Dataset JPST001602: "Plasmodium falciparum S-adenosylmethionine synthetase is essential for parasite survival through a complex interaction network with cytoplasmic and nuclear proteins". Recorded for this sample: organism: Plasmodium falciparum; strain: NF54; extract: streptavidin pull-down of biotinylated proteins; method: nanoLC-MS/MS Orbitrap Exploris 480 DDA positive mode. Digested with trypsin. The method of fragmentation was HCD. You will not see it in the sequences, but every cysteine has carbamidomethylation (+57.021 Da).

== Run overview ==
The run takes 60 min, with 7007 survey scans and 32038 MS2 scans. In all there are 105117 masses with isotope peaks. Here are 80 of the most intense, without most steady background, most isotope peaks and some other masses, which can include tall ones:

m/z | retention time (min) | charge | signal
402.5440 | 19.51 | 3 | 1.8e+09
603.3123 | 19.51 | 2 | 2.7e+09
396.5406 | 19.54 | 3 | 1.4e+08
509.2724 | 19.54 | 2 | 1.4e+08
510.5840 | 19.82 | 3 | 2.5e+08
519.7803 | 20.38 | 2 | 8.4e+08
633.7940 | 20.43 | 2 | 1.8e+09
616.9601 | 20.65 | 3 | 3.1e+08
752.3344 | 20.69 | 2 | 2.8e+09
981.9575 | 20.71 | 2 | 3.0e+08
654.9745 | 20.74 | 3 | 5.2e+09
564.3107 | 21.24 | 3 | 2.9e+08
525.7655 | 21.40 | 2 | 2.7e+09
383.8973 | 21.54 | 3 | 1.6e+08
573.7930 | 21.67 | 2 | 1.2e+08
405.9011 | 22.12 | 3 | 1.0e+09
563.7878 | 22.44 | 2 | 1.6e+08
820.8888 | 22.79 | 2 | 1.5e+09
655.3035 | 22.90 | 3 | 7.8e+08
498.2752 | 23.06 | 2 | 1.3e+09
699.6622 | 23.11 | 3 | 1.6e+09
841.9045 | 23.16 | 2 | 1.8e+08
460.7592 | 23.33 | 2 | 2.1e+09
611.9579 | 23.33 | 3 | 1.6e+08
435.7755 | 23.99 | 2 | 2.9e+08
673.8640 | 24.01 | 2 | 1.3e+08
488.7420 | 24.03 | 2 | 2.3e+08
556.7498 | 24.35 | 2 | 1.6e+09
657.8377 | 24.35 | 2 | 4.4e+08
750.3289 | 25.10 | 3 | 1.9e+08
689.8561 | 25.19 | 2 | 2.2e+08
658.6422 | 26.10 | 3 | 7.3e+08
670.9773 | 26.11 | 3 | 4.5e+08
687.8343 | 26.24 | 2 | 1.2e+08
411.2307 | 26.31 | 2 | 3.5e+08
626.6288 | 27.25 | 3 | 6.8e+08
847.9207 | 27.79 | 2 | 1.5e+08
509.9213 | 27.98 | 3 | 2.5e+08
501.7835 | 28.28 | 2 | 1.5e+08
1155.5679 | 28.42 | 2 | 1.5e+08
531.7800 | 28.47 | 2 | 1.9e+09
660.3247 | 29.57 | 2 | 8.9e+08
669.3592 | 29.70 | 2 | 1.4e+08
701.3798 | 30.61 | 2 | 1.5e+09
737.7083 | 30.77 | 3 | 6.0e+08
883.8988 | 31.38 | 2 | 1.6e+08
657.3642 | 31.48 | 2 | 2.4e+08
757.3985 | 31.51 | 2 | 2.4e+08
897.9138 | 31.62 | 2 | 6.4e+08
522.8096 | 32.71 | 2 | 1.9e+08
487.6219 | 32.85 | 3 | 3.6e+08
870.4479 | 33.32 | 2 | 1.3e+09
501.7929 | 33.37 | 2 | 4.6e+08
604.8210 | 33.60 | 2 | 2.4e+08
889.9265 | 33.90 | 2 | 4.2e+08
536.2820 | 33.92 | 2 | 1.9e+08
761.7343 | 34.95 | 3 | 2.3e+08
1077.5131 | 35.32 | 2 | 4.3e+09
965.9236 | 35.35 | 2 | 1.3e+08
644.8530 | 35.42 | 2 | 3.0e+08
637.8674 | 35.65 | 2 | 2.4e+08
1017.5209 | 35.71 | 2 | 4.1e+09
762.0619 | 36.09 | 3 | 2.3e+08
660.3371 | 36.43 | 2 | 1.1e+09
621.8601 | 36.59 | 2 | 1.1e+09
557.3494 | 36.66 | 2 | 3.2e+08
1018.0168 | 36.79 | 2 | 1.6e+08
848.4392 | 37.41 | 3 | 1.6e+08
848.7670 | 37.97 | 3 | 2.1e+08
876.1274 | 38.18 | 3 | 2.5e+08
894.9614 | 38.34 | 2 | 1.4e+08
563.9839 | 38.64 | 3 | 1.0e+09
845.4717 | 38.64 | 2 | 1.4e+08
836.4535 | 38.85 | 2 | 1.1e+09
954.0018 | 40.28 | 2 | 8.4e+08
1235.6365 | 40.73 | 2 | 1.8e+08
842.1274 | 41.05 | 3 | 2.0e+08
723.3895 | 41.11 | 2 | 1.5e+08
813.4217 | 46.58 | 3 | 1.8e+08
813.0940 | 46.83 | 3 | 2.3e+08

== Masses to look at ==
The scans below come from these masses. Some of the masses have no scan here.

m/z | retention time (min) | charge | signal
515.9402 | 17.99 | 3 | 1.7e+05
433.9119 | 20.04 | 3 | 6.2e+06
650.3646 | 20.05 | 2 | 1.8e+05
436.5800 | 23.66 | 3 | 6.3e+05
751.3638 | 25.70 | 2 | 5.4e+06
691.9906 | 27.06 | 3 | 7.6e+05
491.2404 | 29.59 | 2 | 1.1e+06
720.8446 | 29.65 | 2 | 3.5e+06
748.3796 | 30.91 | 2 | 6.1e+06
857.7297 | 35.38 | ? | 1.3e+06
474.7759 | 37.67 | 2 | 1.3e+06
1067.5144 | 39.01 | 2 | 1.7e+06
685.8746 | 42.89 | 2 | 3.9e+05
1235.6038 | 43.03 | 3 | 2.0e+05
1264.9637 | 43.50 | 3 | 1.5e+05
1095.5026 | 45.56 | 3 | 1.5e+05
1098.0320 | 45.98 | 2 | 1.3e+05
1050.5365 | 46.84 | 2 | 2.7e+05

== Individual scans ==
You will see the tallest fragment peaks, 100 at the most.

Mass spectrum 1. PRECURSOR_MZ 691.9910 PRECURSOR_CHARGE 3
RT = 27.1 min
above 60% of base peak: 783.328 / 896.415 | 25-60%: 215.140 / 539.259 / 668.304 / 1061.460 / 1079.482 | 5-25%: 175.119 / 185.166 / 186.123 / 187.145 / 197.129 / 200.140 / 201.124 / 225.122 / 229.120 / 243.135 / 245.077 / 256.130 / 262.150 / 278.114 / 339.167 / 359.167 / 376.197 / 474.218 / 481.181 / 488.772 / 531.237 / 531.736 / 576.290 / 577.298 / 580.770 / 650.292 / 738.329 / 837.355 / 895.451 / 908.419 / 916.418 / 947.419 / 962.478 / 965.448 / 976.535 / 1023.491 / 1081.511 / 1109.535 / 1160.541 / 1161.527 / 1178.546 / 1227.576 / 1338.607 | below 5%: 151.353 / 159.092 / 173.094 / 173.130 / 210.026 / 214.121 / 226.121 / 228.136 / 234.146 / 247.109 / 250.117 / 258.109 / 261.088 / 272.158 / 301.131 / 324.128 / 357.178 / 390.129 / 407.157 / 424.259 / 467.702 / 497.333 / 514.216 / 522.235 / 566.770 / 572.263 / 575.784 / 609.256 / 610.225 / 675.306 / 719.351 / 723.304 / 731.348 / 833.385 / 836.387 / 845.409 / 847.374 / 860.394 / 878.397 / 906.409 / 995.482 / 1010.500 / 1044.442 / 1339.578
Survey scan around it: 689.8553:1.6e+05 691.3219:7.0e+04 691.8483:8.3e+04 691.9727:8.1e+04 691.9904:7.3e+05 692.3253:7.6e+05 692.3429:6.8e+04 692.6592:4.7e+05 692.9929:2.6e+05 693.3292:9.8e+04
What each peak is: y1 at 175.119 | y2 at 262.150 | y3 at 376.197 | y4 at 539.259 | y5 at 668.304 | y6 at 783.328 | y7 at 896.415 | y8 at 995.482 | y9 at 1109.535 | y11 at 1338.607 | y12(2+) at 738.329 | y15(2+) at 916.418 | b2 at 243.135 | b3 at 357.178 | b8 at 965.448 | b9 at 1079.482 | b10 at 1178.546 | y3-NH3 at 359.167 | y4-NH3 at 522.235 | y5-H2O at 650.292 | y7-H2O at 878.397 | b2-H2O at 225.122 | b3-H2O at 339.167 | b7-H2O at 833.385 | b8-H2O at 947.419 | b8-H2O(2+) at 474.218 | b9-H2O at 1061.460 | b9-H2O(2+) at 531.237 | b9-NH3(2+) at 531.736 | b10-H2O at 1160.541 | b10-NH3 at 1161.527 | b10-H2O(2+) at 580.770 | a2 at 215.140 | int. NV-CO at 186.123 | int. LN-CO at 200.140 | int. LD-CO at 201.124 | int. NV at 214.121 | int. LN at 228.136 | int. LD at 229.120 | int. DE at 245.077 | int. YN-CO at 250.117 | int. YN at 278.114 | int. EYN at 407.157 | int. HDNN at 481.181
Interpretation: ELNLEHDNNVLDEYNSR
Chance of being right: 99%

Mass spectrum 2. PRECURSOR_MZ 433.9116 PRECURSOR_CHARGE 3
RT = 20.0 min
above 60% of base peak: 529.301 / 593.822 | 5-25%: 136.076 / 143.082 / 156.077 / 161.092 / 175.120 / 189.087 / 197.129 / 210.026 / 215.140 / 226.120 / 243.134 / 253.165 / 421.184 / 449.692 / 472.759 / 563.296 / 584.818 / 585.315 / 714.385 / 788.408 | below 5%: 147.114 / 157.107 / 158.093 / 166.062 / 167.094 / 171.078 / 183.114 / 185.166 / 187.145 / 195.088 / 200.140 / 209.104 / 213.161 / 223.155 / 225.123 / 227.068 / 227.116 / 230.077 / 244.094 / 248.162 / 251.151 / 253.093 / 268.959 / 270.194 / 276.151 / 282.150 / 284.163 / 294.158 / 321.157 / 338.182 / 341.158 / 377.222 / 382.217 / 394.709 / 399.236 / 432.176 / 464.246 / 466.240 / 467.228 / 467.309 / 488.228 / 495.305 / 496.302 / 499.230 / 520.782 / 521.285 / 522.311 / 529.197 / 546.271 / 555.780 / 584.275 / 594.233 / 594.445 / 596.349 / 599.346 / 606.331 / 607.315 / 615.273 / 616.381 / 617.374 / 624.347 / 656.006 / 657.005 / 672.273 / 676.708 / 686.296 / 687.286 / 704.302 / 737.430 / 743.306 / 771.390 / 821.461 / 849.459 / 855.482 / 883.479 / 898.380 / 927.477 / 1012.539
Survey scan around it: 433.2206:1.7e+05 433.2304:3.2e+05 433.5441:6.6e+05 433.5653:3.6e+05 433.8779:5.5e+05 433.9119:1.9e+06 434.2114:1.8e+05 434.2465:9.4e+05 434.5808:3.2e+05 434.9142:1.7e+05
What each peak is: y1 at 175.120 | y2 at 338.182 | y3 at 466.240 | y4 at 563.296 | y4(2+) at 282.150 | y6 at 788.408 | y6(2+) at 394.709 | y7(2+) at 472.759 | y8(2+) at 529.301 | y9(2+) at 593.822 | b2 at 243.134 | b6 at 737.430 | y1-H2O at 157.107 | y1-NH3 at 158.093 | y2-NH3 at 321.157 | y4-NH3 at 546.271 | y7-NH3 at 927.477 | y7-NH3(2+) at 464.246 | y8-NH3(2+) at 520.782 | y9-H2O(2+) at 584.818 | y9-NH3(2+) at 585.315 | b2-H2O at 225.123 | a2 at 215.140 | int. PQ at 226.120 | int. IR at 270.194 | int. EIR at 399.236 | int. IRPQ at 495.305 | imm(Y) at 136.076
Interpretation: IEIRPQPQYR
Chance of being right: 99%

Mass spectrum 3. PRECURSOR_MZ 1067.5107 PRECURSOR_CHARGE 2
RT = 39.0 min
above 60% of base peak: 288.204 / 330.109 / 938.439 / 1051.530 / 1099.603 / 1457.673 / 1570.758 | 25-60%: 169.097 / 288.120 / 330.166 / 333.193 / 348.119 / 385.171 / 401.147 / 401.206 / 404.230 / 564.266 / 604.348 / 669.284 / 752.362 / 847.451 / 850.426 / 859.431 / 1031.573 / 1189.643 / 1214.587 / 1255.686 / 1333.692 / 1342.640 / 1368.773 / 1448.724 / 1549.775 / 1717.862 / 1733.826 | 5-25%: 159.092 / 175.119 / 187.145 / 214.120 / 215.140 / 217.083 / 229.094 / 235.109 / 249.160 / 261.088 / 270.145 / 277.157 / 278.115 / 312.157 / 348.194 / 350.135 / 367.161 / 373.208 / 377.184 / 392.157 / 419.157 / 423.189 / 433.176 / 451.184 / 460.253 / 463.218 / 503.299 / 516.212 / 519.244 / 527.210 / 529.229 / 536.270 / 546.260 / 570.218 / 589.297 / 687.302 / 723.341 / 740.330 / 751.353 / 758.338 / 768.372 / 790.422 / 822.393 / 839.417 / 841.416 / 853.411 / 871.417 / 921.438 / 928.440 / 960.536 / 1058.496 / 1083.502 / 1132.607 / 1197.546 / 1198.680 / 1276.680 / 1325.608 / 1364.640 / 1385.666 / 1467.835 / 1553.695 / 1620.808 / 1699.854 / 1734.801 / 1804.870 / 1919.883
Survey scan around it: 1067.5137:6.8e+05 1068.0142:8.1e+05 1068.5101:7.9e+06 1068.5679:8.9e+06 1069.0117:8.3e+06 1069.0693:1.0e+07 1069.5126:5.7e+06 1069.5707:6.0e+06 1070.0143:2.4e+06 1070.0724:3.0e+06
What each peak is: y1 at 175.119 | y2 at 288.204 | y4 at 460.253 | y5 at 589.297 | y6 at 752.362 | y7 at 938.439 | y8 at 1051.530 | y9 at 1214.587 | y10 at 1342.640 | y11 at 1457.673 | y12 at 1570.758 | y13 at 1733.826 | y14 at 1804.870 | y15 at 1919.883 | b2 at 215.140 | b3 at 330.166 | b4 at 401.206 | b5 at 564.266 | b9 at 1083.502 | y10-NH3 at 1325.608 | b3-H2O at 312.157 | b5-H2O at 546.260 | b11-H2O at 1364.640 | a2 at 187.145 | a4 at 373.208 | a5 at 536.270 | p-H2O(2+) at 1058.496 | int. TDA at 288.120 | int. AYL at 348.194 | int. DAY at 350.135 | int. TDAY at 451.184 | int. DAYL at 463.218 | imm(W) at 159.092
Interpretation: ITDAYLDQYLWYEGDLR
Chance of being right: 99%

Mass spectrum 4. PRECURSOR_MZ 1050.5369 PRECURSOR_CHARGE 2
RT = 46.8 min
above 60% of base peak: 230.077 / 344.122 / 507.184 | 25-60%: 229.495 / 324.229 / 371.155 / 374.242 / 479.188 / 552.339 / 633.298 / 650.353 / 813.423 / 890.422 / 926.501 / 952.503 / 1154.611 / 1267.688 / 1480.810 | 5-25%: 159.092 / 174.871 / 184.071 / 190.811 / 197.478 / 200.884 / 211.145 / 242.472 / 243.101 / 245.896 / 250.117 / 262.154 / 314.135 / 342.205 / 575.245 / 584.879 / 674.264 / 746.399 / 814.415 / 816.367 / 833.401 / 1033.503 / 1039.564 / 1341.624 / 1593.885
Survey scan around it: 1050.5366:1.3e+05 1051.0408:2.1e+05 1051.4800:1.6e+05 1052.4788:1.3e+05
What each peak is: y3 at 374.242 | y5 at 650.353 | y6 at 813.423 | y7 at 926.501 | y9 at 1154.611 | y10 at 1267.688 | y12 at 1480.810 | y13 at 1593.885 | b2 at 230.077 | b3 at 344.122 | b4 at 507.184 | a4 at 479.188 | int. LDI at 342.205
Interpretation: NDNYINVLDIIYFENLK
Chance of being right: 99%

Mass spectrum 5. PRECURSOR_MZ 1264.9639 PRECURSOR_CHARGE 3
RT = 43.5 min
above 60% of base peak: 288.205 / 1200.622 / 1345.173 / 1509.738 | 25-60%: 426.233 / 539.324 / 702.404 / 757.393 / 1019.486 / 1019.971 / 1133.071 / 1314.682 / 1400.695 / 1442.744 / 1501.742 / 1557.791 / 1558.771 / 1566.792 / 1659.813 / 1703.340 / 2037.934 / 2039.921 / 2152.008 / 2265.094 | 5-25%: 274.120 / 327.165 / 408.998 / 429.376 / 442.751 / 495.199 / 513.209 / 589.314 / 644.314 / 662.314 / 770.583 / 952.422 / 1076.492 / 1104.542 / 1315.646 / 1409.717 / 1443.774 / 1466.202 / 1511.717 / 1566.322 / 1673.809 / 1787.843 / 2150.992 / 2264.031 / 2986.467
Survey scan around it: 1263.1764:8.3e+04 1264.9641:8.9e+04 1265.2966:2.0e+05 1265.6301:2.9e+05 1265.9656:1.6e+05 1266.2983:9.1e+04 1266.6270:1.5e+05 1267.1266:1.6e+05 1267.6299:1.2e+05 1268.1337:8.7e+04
What each peak is: y2 at 288.205 | y4 at 589.314 | y5 at 702.404 | y9 at 1200.622 | y10 at 1314.682 | y11 at 1442.744 | y12 at 1557.791 | y14 at 1787.843 | y16 at 2037.934 | y16(2+) at 1019.486 | y17 at 2150.992 | y22(2+) at 1345.173 | y24(2+) at 1466.202 | y25(2+) at 1509.738 | b6 at 662.314 | b10 at 1104.542 | y23-NH3(2+) at 1400.695 | b6-H2O at 644.314 | b7-H2O at 757.393 | int. SW at 274.120 | int. QPT at 327.165 | int. PTQV at 426.233 | int. PTQVL at 539.324 | y17 isotope at 2152.008
Interpretation: TSSLSWLSNQPTQVLISYDDDKNPCLQLWDLR
Chance of being right: 90%

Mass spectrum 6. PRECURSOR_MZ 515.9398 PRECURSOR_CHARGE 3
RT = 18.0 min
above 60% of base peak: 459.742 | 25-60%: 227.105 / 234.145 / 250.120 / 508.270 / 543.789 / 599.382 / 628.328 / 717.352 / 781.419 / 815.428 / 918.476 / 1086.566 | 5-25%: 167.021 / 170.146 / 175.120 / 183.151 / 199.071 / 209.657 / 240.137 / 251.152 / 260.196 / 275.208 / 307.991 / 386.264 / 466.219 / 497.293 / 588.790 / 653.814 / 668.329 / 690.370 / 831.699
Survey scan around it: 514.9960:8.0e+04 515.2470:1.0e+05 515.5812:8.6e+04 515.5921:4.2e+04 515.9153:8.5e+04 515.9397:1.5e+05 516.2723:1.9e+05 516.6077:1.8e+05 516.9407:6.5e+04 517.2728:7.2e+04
What each peak is: y2 at 234.145 | y6 at 628.328 | b2 at 251.152 | b6 at 690.370 | b8 at 918.476 | b8(2+) at 459.742 | b9(2+) at 508.270 | b10 at 1086.566 | b10(2+) at 543.789
Interpretation: HLRPGEIDPAPESK
Chance of being right: 85%

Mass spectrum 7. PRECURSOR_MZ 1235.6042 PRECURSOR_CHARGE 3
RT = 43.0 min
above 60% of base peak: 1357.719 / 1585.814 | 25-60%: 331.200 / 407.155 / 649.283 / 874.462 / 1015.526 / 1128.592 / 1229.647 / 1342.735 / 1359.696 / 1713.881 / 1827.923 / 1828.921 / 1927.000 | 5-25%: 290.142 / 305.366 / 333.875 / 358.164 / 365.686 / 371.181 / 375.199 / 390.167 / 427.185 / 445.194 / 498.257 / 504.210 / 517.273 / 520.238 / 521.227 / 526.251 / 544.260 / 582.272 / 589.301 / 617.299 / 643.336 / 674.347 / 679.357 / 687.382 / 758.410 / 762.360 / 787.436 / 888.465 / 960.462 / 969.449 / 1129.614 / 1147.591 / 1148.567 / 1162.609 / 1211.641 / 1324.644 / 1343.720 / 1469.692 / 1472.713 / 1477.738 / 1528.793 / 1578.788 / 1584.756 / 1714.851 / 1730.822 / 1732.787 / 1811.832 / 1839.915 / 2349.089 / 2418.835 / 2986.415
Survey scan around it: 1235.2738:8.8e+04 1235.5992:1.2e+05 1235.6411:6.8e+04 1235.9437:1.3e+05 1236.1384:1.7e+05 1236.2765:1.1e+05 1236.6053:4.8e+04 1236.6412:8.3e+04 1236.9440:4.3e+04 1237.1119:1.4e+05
What each peak is: y3 at 375.199 | y6 at 674.347 | y7 at 787.436 | y8 at 874.462 | y10 at 1147.591 | y12 at 1357.719 | y12(2+) at 679.357 | y14 at 1585.814 | y15 at 1714.851 | y29(2+) at 1713.881 | b3 at 407.155 | b4 at 520.238 | b5 at 649.283 | b6 at 762.360 | b12 at 1469.692 | b14 at 1730.822 | y27-NH3(2+) at 1584.756 | int. EN[+0.9840]I at 358.164 | int. PYE at 390.167 | int. YEN[+0.9840]I at 521.227
Interpretation: DYQLEIVENEHVNFPYEN[+0.9840]IPICISIGEINNK
Chance of being right: 60%
Other contenders: DYQLEIVENEHVNFPYENIPICISIGEINNK picked at isotope +1, 25%; DYQLEIVENEHVN[+0.9840]FPYENIPICISIGEINNK, 10%

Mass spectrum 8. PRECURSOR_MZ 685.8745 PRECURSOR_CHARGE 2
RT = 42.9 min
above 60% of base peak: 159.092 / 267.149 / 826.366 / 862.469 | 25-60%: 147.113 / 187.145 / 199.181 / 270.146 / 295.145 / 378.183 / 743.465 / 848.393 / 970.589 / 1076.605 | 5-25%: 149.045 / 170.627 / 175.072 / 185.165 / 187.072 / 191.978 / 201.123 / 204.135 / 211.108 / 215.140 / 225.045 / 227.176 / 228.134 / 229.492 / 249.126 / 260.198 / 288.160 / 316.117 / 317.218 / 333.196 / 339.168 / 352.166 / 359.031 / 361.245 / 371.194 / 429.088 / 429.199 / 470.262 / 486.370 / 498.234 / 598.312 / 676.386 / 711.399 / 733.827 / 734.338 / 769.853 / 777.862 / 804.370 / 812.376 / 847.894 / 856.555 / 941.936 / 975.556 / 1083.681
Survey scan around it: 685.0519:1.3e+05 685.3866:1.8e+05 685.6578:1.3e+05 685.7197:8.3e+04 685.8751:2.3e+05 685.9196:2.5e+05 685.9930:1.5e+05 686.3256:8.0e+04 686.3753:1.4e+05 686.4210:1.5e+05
What each peak is: y1 at 147.113 | y2 at 260.198 | y3 at 361.245 | y6 at 676.386 | y7 at 862.469 | y8 at 975.556 | y9 at 1076.605 | b2 at 295.145 | b3-H2O at 378.183 | a2 at 267.149 | imm(W) at 159.092
Interpretation: FFTIWDTVTLK
Chance of being right: 99%
Further peaks fit a co-eluting peptide: SSILNIEQIILK/2 at m/z 685.92, with b2 at 175.072 | y6 at 743.465 | y7 at 856.555 | y8 at 970.589 | y9 at 1083.681

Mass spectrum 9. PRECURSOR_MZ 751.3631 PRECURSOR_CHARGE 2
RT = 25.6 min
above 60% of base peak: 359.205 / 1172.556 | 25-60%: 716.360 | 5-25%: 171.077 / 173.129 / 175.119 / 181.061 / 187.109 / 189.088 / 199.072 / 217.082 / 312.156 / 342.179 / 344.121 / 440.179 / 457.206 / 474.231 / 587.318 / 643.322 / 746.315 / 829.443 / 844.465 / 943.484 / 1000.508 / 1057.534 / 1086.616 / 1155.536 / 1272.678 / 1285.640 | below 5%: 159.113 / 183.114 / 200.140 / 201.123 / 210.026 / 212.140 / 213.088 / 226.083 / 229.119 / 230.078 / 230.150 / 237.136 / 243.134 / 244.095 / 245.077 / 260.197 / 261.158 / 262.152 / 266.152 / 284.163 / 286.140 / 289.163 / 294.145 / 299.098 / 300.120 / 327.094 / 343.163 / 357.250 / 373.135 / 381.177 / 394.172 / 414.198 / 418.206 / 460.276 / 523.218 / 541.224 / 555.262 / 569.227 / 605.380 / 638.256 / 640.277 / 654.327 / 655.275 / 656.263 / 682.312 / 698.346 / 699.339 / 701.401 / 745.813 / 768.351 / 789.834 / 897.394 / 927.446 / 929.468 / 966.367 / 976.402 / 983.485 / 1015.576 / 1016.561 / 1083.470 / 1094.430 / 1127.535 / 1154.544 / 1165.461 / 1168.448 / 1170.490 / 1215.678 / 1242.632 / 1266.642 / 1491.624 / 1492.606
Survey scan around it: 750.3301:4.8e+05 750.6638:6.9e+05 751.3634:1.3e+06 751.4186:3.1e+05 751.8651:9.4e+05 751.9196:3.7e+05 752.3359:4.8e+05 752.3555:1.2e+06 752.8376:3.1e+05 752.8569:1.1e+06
What each peak is: y1 at 175.119 | y2 at 262.152 | y3 at 359.205 | y4 at 474.231 | y5 at 587.318 | y6 at 716.360 | y7 at 829.443 | y8 at 943.484 | y9 at 1000.508 | y10 at 1057.534 | y11 at 1172.556 | y12 at 1285.640 | y12(2+) at 643.322 | b2 at 217.082 | y3-NH3 at 342.179 | y4-NH3 at 457.206 | y6-H2O at 698.346 | y6-NH3 at 699.339 | y9-NH3 at 983.485 | y11-H2O at 1154.544 | y11-NH3 at 1155.536 | b2-H2O at 199.072 | b3-H2O at 312.156 | b6-H2O at 541.224 | b7-H2O at 655.275 | b8-H2O at 768.351 | b9-H2O at 897.394 | a2 at 189.088 | int. SL-CO at 173.129 | int. SL-H2O at 183.114 | int. SL at 201.123 | int. DP at 213.088 | int. LD at 229.119 | int. DGG at 230.078 | int. LE at 243.134 | int. LDG at 286.140 | int. DPS at 300.120 | int. LDGG at 343.163 | int. DGGN at 344.121 | int. GNLE at 414.198
Interpretation: ESLDGGNLELDPSR
Chance of being right: 99%
Further peaks fit a co-eluting peptide: TKGEAGTGNIIEAIK/2 at m/z 751.42, with b2 at 230.150 | y2 at 260.197 | y4 at 460.276 | b10 at 929.468 | y10 at 1015.576 | y11 at 1086.616 | b13 at 1242.632 | y13 at 1272.678

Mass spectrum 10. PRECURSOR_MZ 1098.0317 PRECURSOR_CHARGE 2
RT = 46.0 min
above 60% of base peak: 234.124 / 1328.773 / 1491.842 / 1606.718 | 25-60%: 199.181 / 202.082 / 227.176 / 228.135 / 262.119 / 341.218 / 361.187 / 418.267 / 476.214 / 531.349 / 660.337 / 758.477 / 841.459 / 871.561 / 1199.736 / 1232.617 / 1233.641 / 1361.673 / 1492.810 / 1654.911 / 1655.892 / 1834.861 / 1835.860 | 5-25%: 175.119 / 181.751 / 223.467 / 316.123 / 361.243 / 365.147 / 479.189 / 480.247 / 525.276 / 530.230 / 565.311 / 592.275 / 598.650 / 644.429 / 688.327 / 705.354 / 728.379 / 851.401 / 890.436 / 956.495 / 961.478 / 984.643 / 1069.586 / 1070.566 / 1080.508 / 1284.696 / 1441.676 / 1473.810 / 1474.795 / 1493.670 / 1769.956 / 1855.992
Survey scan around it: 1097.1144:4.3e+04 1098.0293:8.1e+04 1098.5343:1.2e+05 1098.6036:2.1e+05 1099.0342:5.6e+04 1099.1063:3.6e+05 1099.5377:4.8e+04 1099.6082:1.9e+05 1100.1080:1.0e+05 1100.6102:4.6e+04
What each peak is: y1 at 175.119 | y4 at 565.311 | y5 at 728.379 | y6 at 841.459 | y7 at 956.495 | y8 at 1069.586 | y9 at 1232.617 | y10 at 1361.673 | y14 at 1834.861 | b2 at 262.119 | b3 at 361.187 | b4 at 476.214 | a2 at 234.124 | y14 isotope at 1835.860
Interpretation: NFVDINMEYLDLYNYIR
Chance of being right: 99%
Further peaks fit a co-eluting peptide: LLNSNYYETNIINILGTIK/2 at m/z 1098.60, with b2 at 227.176 | b3 at 341.218 | y3 at 361.243 | y4 at 418.267 | y5 at 531.349 | b6 at 705.354 | y7 at 758.477 | y8 at 871.561 | y9 at 984.643 | y11 at 1199.736 | y12 at 1328.773 | y13 at 1491.842 | y14 at 1654.911 | y16 at 1855.992

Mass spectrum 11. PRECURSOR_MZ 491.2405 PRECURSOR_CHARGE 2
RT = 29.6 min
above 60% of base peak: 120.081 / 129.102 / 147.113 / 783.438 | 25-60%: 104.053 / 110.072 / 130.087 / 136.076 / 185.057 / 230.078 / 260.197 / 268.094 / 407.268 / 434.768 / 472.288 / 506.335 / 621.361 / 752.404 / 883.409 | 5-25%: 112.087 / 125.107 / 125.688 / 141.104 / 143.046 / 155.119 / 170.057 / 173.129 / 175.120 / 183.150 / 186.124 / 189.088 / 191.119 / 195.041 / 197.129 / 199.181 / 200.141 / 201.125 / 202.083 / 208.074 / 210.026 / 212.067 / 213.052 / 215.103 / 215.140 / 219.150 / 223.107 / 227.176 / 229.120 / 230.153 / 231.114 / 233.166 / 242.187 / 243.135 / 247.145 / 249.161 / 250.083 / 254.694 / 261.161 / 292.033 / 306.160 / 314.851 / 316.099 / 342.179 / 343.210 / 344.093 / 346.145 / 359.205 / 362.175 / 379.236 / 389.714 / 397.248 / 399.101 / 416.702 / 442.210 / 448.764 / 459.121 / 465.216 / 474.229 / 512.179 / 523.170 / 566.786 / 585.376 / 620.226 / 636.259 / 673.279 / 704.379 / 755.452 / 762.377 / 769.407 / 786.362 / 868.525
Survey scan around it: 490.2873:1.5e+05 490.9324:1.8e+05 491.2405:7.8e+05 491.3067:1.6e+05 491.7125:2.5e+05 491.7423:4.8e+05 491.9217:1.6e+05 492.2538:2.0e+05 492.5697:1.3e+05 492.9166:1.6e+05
What each peak is: y1 at 147.113 | y2 at 260.197 | y3 at 407.268 | y4 at 506.335 | y5 at 621.361 | y6 at 752.404 | b2 at 230.078 | y1-H2O at 129.102 | y1-NH3 at 130.087 | y2-H2O at 242.187 | b2-H2O at 212.067 | b2-NH3 at 213.052 | b3-NH3 at 344.093 | b4-NH3 at 459.121 | a2 at 202.083 | int. MDV at 346.145 | int. DVF at 362.175 | imm(M) at 104.053 | imm(F) at 120.081
Interpretation: DNMDVFLK
Chance of being right: 99%

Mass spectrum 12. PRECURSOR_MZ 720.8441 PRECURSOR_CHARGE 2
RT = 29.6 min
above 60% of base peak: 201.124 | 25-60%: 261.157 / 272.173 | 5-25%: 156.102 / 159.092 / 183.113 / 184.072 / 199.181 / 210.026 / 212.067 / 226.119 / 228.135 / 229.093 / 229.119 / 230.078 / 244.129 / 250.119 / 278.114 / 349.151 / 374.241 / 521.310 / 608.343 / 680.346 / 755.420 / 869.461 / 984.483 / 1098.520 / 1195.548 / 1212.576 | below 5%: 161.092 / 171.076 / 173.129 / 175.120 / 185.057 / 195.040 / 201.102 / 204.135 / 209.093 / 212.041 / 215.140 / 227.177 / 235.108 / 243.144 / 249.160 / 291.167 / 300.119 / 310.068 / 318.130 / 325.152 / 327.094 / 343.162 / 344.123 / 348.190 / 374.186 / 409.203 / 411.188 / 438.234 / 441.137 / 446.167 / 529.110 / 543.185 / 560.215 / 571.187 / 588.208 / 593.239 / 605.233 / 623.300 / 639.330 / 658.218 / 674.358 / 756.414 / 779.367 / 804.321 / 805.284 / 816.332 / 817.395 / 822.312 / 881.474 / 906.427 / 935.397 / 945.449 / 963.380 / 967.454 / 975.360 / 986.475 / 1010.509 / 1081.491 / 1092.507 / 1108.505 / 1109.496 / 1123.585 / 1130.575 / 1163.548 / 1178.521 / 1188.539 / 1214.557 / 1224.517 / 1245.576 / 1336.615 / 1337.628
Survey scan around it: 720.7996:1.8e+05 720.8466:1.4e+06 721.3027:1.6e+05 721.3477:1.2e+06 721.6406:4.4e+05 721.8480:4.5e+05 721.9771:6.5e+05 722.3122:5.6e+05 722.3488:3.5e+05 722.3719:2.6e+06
What each peak is: y2 at 261.157 | y3 at 374.241 | y4 at 521.310 | y5 at 608.343 | y7 at 869.461 | y8 at 984.483 | y9 at 1098.520 | y10 at 1212.576 | b2 at 229.119 | b3 at 343.162 | y2-H2O at 243.144 | y2-NH3 at 244.129 | y8-NH3 at 967.454 | y9-NH3 at 1081.491 | y10-NH3 at 1195.548 | b3-H2O at 325.152 | a2 at 201.124 | int. IN at 228.135 | int. NN at 229.093 | int. ND at 230.078 | int. FS at 235.108 | int. NND at 344.123 | int. SFI at 348.190 | int. NFS at 349.151
Interpretation: DINNDNFSFINK
Chance of being right: 99%

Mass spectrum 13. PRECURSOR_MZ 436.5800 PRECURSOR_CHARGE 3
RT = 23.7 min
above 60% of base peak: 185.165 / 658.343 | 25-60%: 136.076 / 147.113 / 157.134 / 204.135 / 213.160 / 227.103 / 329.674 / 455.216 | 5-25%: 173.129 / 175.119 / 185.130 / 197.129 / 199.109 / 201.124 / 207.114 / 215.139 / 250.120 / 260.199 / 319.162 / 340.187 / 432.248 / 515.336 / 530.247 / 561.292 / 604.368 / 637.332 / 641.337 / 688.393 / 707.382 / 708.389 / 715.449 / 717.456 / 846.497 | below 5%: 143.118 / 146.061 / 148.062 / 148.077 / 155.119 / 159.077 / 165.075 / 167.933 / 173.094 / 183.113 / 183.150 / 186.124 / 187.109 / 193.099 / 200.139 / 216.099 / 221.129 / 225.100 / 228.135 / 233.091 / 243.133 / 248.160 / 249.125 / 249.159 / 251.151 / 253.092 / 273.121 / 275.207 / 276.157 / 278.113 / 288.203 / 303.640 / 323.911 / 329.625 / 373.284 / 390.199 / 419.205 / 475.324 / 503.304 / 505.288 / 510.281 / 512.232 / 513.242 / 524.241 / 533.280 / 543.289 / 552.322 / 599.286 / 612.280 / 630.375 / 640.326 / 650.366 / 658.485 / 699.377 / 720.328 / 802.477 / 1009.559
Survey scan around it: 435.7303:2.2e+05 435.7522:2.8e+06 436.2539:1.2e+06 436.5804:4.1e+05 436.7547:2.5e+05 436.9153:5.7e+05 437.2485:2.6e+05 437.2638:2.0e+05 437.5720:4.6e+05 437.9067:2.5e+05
What each peak is: y1 at 147.113 | y2 at 275.207 | y4 at 475.324 | y5 at 604.368 | y6 at 717.456 | y7 at 846.497 | y8 at 1009.559 | y8(2+) at 505.288 | b2 at 185.130 | a2 at 157.134 | imm(Y) at 136.076
Interpretation: ALNYELESIKK
Chance of being right: 99%

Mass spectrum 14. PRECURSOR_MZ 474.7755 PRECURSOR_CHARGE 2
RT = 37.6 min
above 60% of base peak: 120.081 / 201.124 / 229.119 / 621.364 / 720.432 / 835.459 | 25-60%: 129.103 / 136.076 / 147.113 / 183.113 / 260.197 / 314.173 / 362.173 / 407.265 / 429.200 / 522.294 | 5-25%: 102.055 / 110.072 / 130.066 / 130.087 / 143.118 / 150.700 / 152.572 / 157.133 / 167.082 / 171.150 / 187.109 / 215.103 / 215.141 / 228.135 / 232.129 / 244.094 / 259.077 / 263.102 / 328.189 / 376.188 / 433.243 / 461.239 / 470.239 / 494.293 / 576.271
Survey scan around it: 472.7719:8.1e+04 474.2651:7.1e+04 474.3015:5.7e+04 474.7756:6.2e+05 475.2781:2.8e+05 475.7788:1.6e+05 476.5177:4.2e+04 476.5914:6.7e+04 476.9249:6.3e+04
What each peak is: y1 at 147.113 | y2 at 260.197 | y3 at 407.265 | y4 at 522.294 | y5 at 621.364 | y6 at 720.432 | y7 at 835.459 | b2 at 229.119 | b3 at 328.189 | y1-H2O at 129.103 | y1-NH3 at 130.087 | a2 at 201.124 | int. DV-CO at 187.109 | int. DV at 215.103 | int. DF at 263.102 | int. DVV at 314.173 | int. VDF at 362.173 | int. DFL at 376.188 | int. DVVD at 429.200 | int. VVDF at 461.239 | imm(F) at 120.081
Interpretation: LDVVDFLK
Chance of being right: 99%

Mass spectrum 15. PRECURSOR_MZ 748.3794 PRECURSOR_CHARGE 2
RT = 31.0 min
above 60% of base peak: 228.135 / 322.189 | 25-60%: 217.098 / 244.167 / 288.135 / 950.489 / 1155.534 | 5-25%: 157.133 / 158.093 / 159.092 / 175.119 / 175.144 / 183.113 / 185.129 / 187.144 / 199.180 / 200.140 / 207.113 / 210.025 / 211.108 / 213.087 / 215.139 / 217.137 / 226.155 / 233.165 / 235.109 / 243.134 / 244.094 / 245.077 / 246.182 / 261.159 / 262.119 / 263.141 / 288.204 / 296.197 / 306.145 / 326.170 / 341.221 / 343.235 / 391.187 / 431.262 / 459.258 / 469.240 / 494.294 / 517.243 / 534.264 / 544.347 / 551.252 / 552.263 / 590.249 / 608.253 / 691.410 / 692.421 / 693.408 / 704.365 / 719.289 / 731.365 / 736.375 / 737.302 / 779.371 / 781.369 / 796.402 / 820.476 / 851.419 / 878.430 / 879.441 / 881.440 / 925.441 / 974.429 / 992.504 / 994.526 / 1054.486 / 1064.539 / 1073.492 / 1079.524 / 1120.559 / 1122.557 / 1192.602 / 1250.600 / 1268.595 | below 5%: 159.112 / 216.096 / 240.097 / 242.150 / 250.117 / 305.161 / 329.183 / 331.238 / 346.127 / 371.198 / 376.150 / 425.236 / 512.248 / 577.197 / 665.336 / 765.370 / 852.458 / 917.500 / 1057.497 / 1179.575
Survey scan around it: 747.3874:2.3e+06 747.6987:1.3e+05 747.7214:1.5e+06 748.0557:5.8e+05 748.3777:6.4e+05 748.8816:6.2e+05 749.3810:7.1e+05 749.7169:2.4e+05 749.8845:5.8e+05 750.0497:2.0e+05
What each peak is: y3 at 331.238 | y4 at 494.294 | y7 at 796.402 | y8 at 925.441 | y9 at 1054.486 | y10 at 1155.534 | y11 at 1268.595 | b2 at 228.135 | b3 at 341.221 | y7-NH3 at 779.371 | y11-H2O at 1250.600 | b2-NH3 at 211.108 | b4-NH3 at 425.236 | a2 at 200.140 | int. NIT at 329.183
Interpretation: INITEEGMNYLAK
Chance of being right: 99%

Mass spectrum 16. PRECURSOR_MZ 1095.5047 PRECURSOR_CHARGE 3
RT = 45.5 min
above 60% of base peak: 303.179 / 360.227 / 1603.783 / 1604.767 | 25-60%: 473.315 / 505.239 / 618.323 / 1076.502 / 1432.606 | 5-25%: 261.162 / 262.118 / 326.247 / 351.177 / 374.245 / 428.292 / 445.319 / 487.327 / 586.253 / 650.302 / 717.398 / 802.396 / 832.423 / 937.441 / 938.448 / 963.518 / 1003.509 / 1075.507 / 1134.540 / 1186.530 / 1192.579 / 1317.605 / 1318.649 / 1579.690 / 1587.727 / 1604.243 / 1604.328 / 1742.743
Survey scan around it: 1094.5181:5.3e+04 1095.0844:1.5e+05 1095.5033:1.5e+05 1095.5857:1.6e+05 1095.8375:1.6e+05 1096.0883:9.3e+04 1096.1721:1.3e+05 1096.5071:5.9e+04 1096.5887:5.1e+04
What each peak is: y2 at 303.179 | y4 at 505.239 | y5 at 618.323 | y6 at 717.398 | y7 at 832.423 | y9 at 1075.507 | y11 at 1317.605 | y12 at 1432.606 | y13 at 1579.690 | y14 at 1742.743 | b10 at 1134.540 | y10-NH3 at 1186.530 | y11-H2O(2+) at 650.302 | y9 isotope at 1076.502
Interpretation: NVNSYDLTNIFNFYFDNQNEDVISDQR
Chance of being right: 90%

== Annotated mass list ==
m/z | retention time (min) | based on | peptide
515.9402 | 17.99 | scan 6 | HLRPGEIDPAPESK
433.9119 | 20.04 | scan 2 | IEIRPQPQYR
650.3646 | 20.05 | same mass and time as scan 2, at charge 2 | IEIRPQPQYR
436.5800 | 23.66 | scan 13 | ALNYELESIKK
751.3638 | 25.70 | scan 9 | ESLDGGNLELDPSR
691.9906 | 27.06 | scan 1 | ELNLEHDNNVLDEYNSR
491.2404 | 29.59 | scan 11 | DNMDVFLK
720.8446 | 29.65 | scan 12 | DINNDNFSFINK
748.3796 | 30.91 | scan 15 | INITEEGMNYLAK
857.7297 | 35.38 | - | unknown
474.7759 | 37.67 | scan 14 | LDVVDFLK
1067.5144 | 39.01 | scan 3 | ITDAYLDQYLWYEGDLR
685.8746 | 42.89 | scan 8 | FFTIWDTVTLK
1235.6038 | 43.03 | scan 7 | DYQLEIVENEHVNFPYEN[+0.9840]IPICISIGEINNK (modification uncertain)
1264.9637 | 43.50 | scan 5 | TSSLSWLSNQPTQVLISYDDDKNPCLQLWDLR
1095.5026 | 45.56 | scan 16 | NVNSYDLTNIFNFYFDNQNEDVISDQR
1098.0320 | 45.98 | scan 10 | NFVDINMEYLDLYNYIR
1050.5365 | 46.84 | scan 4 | NDNYINVLDIIYFENLK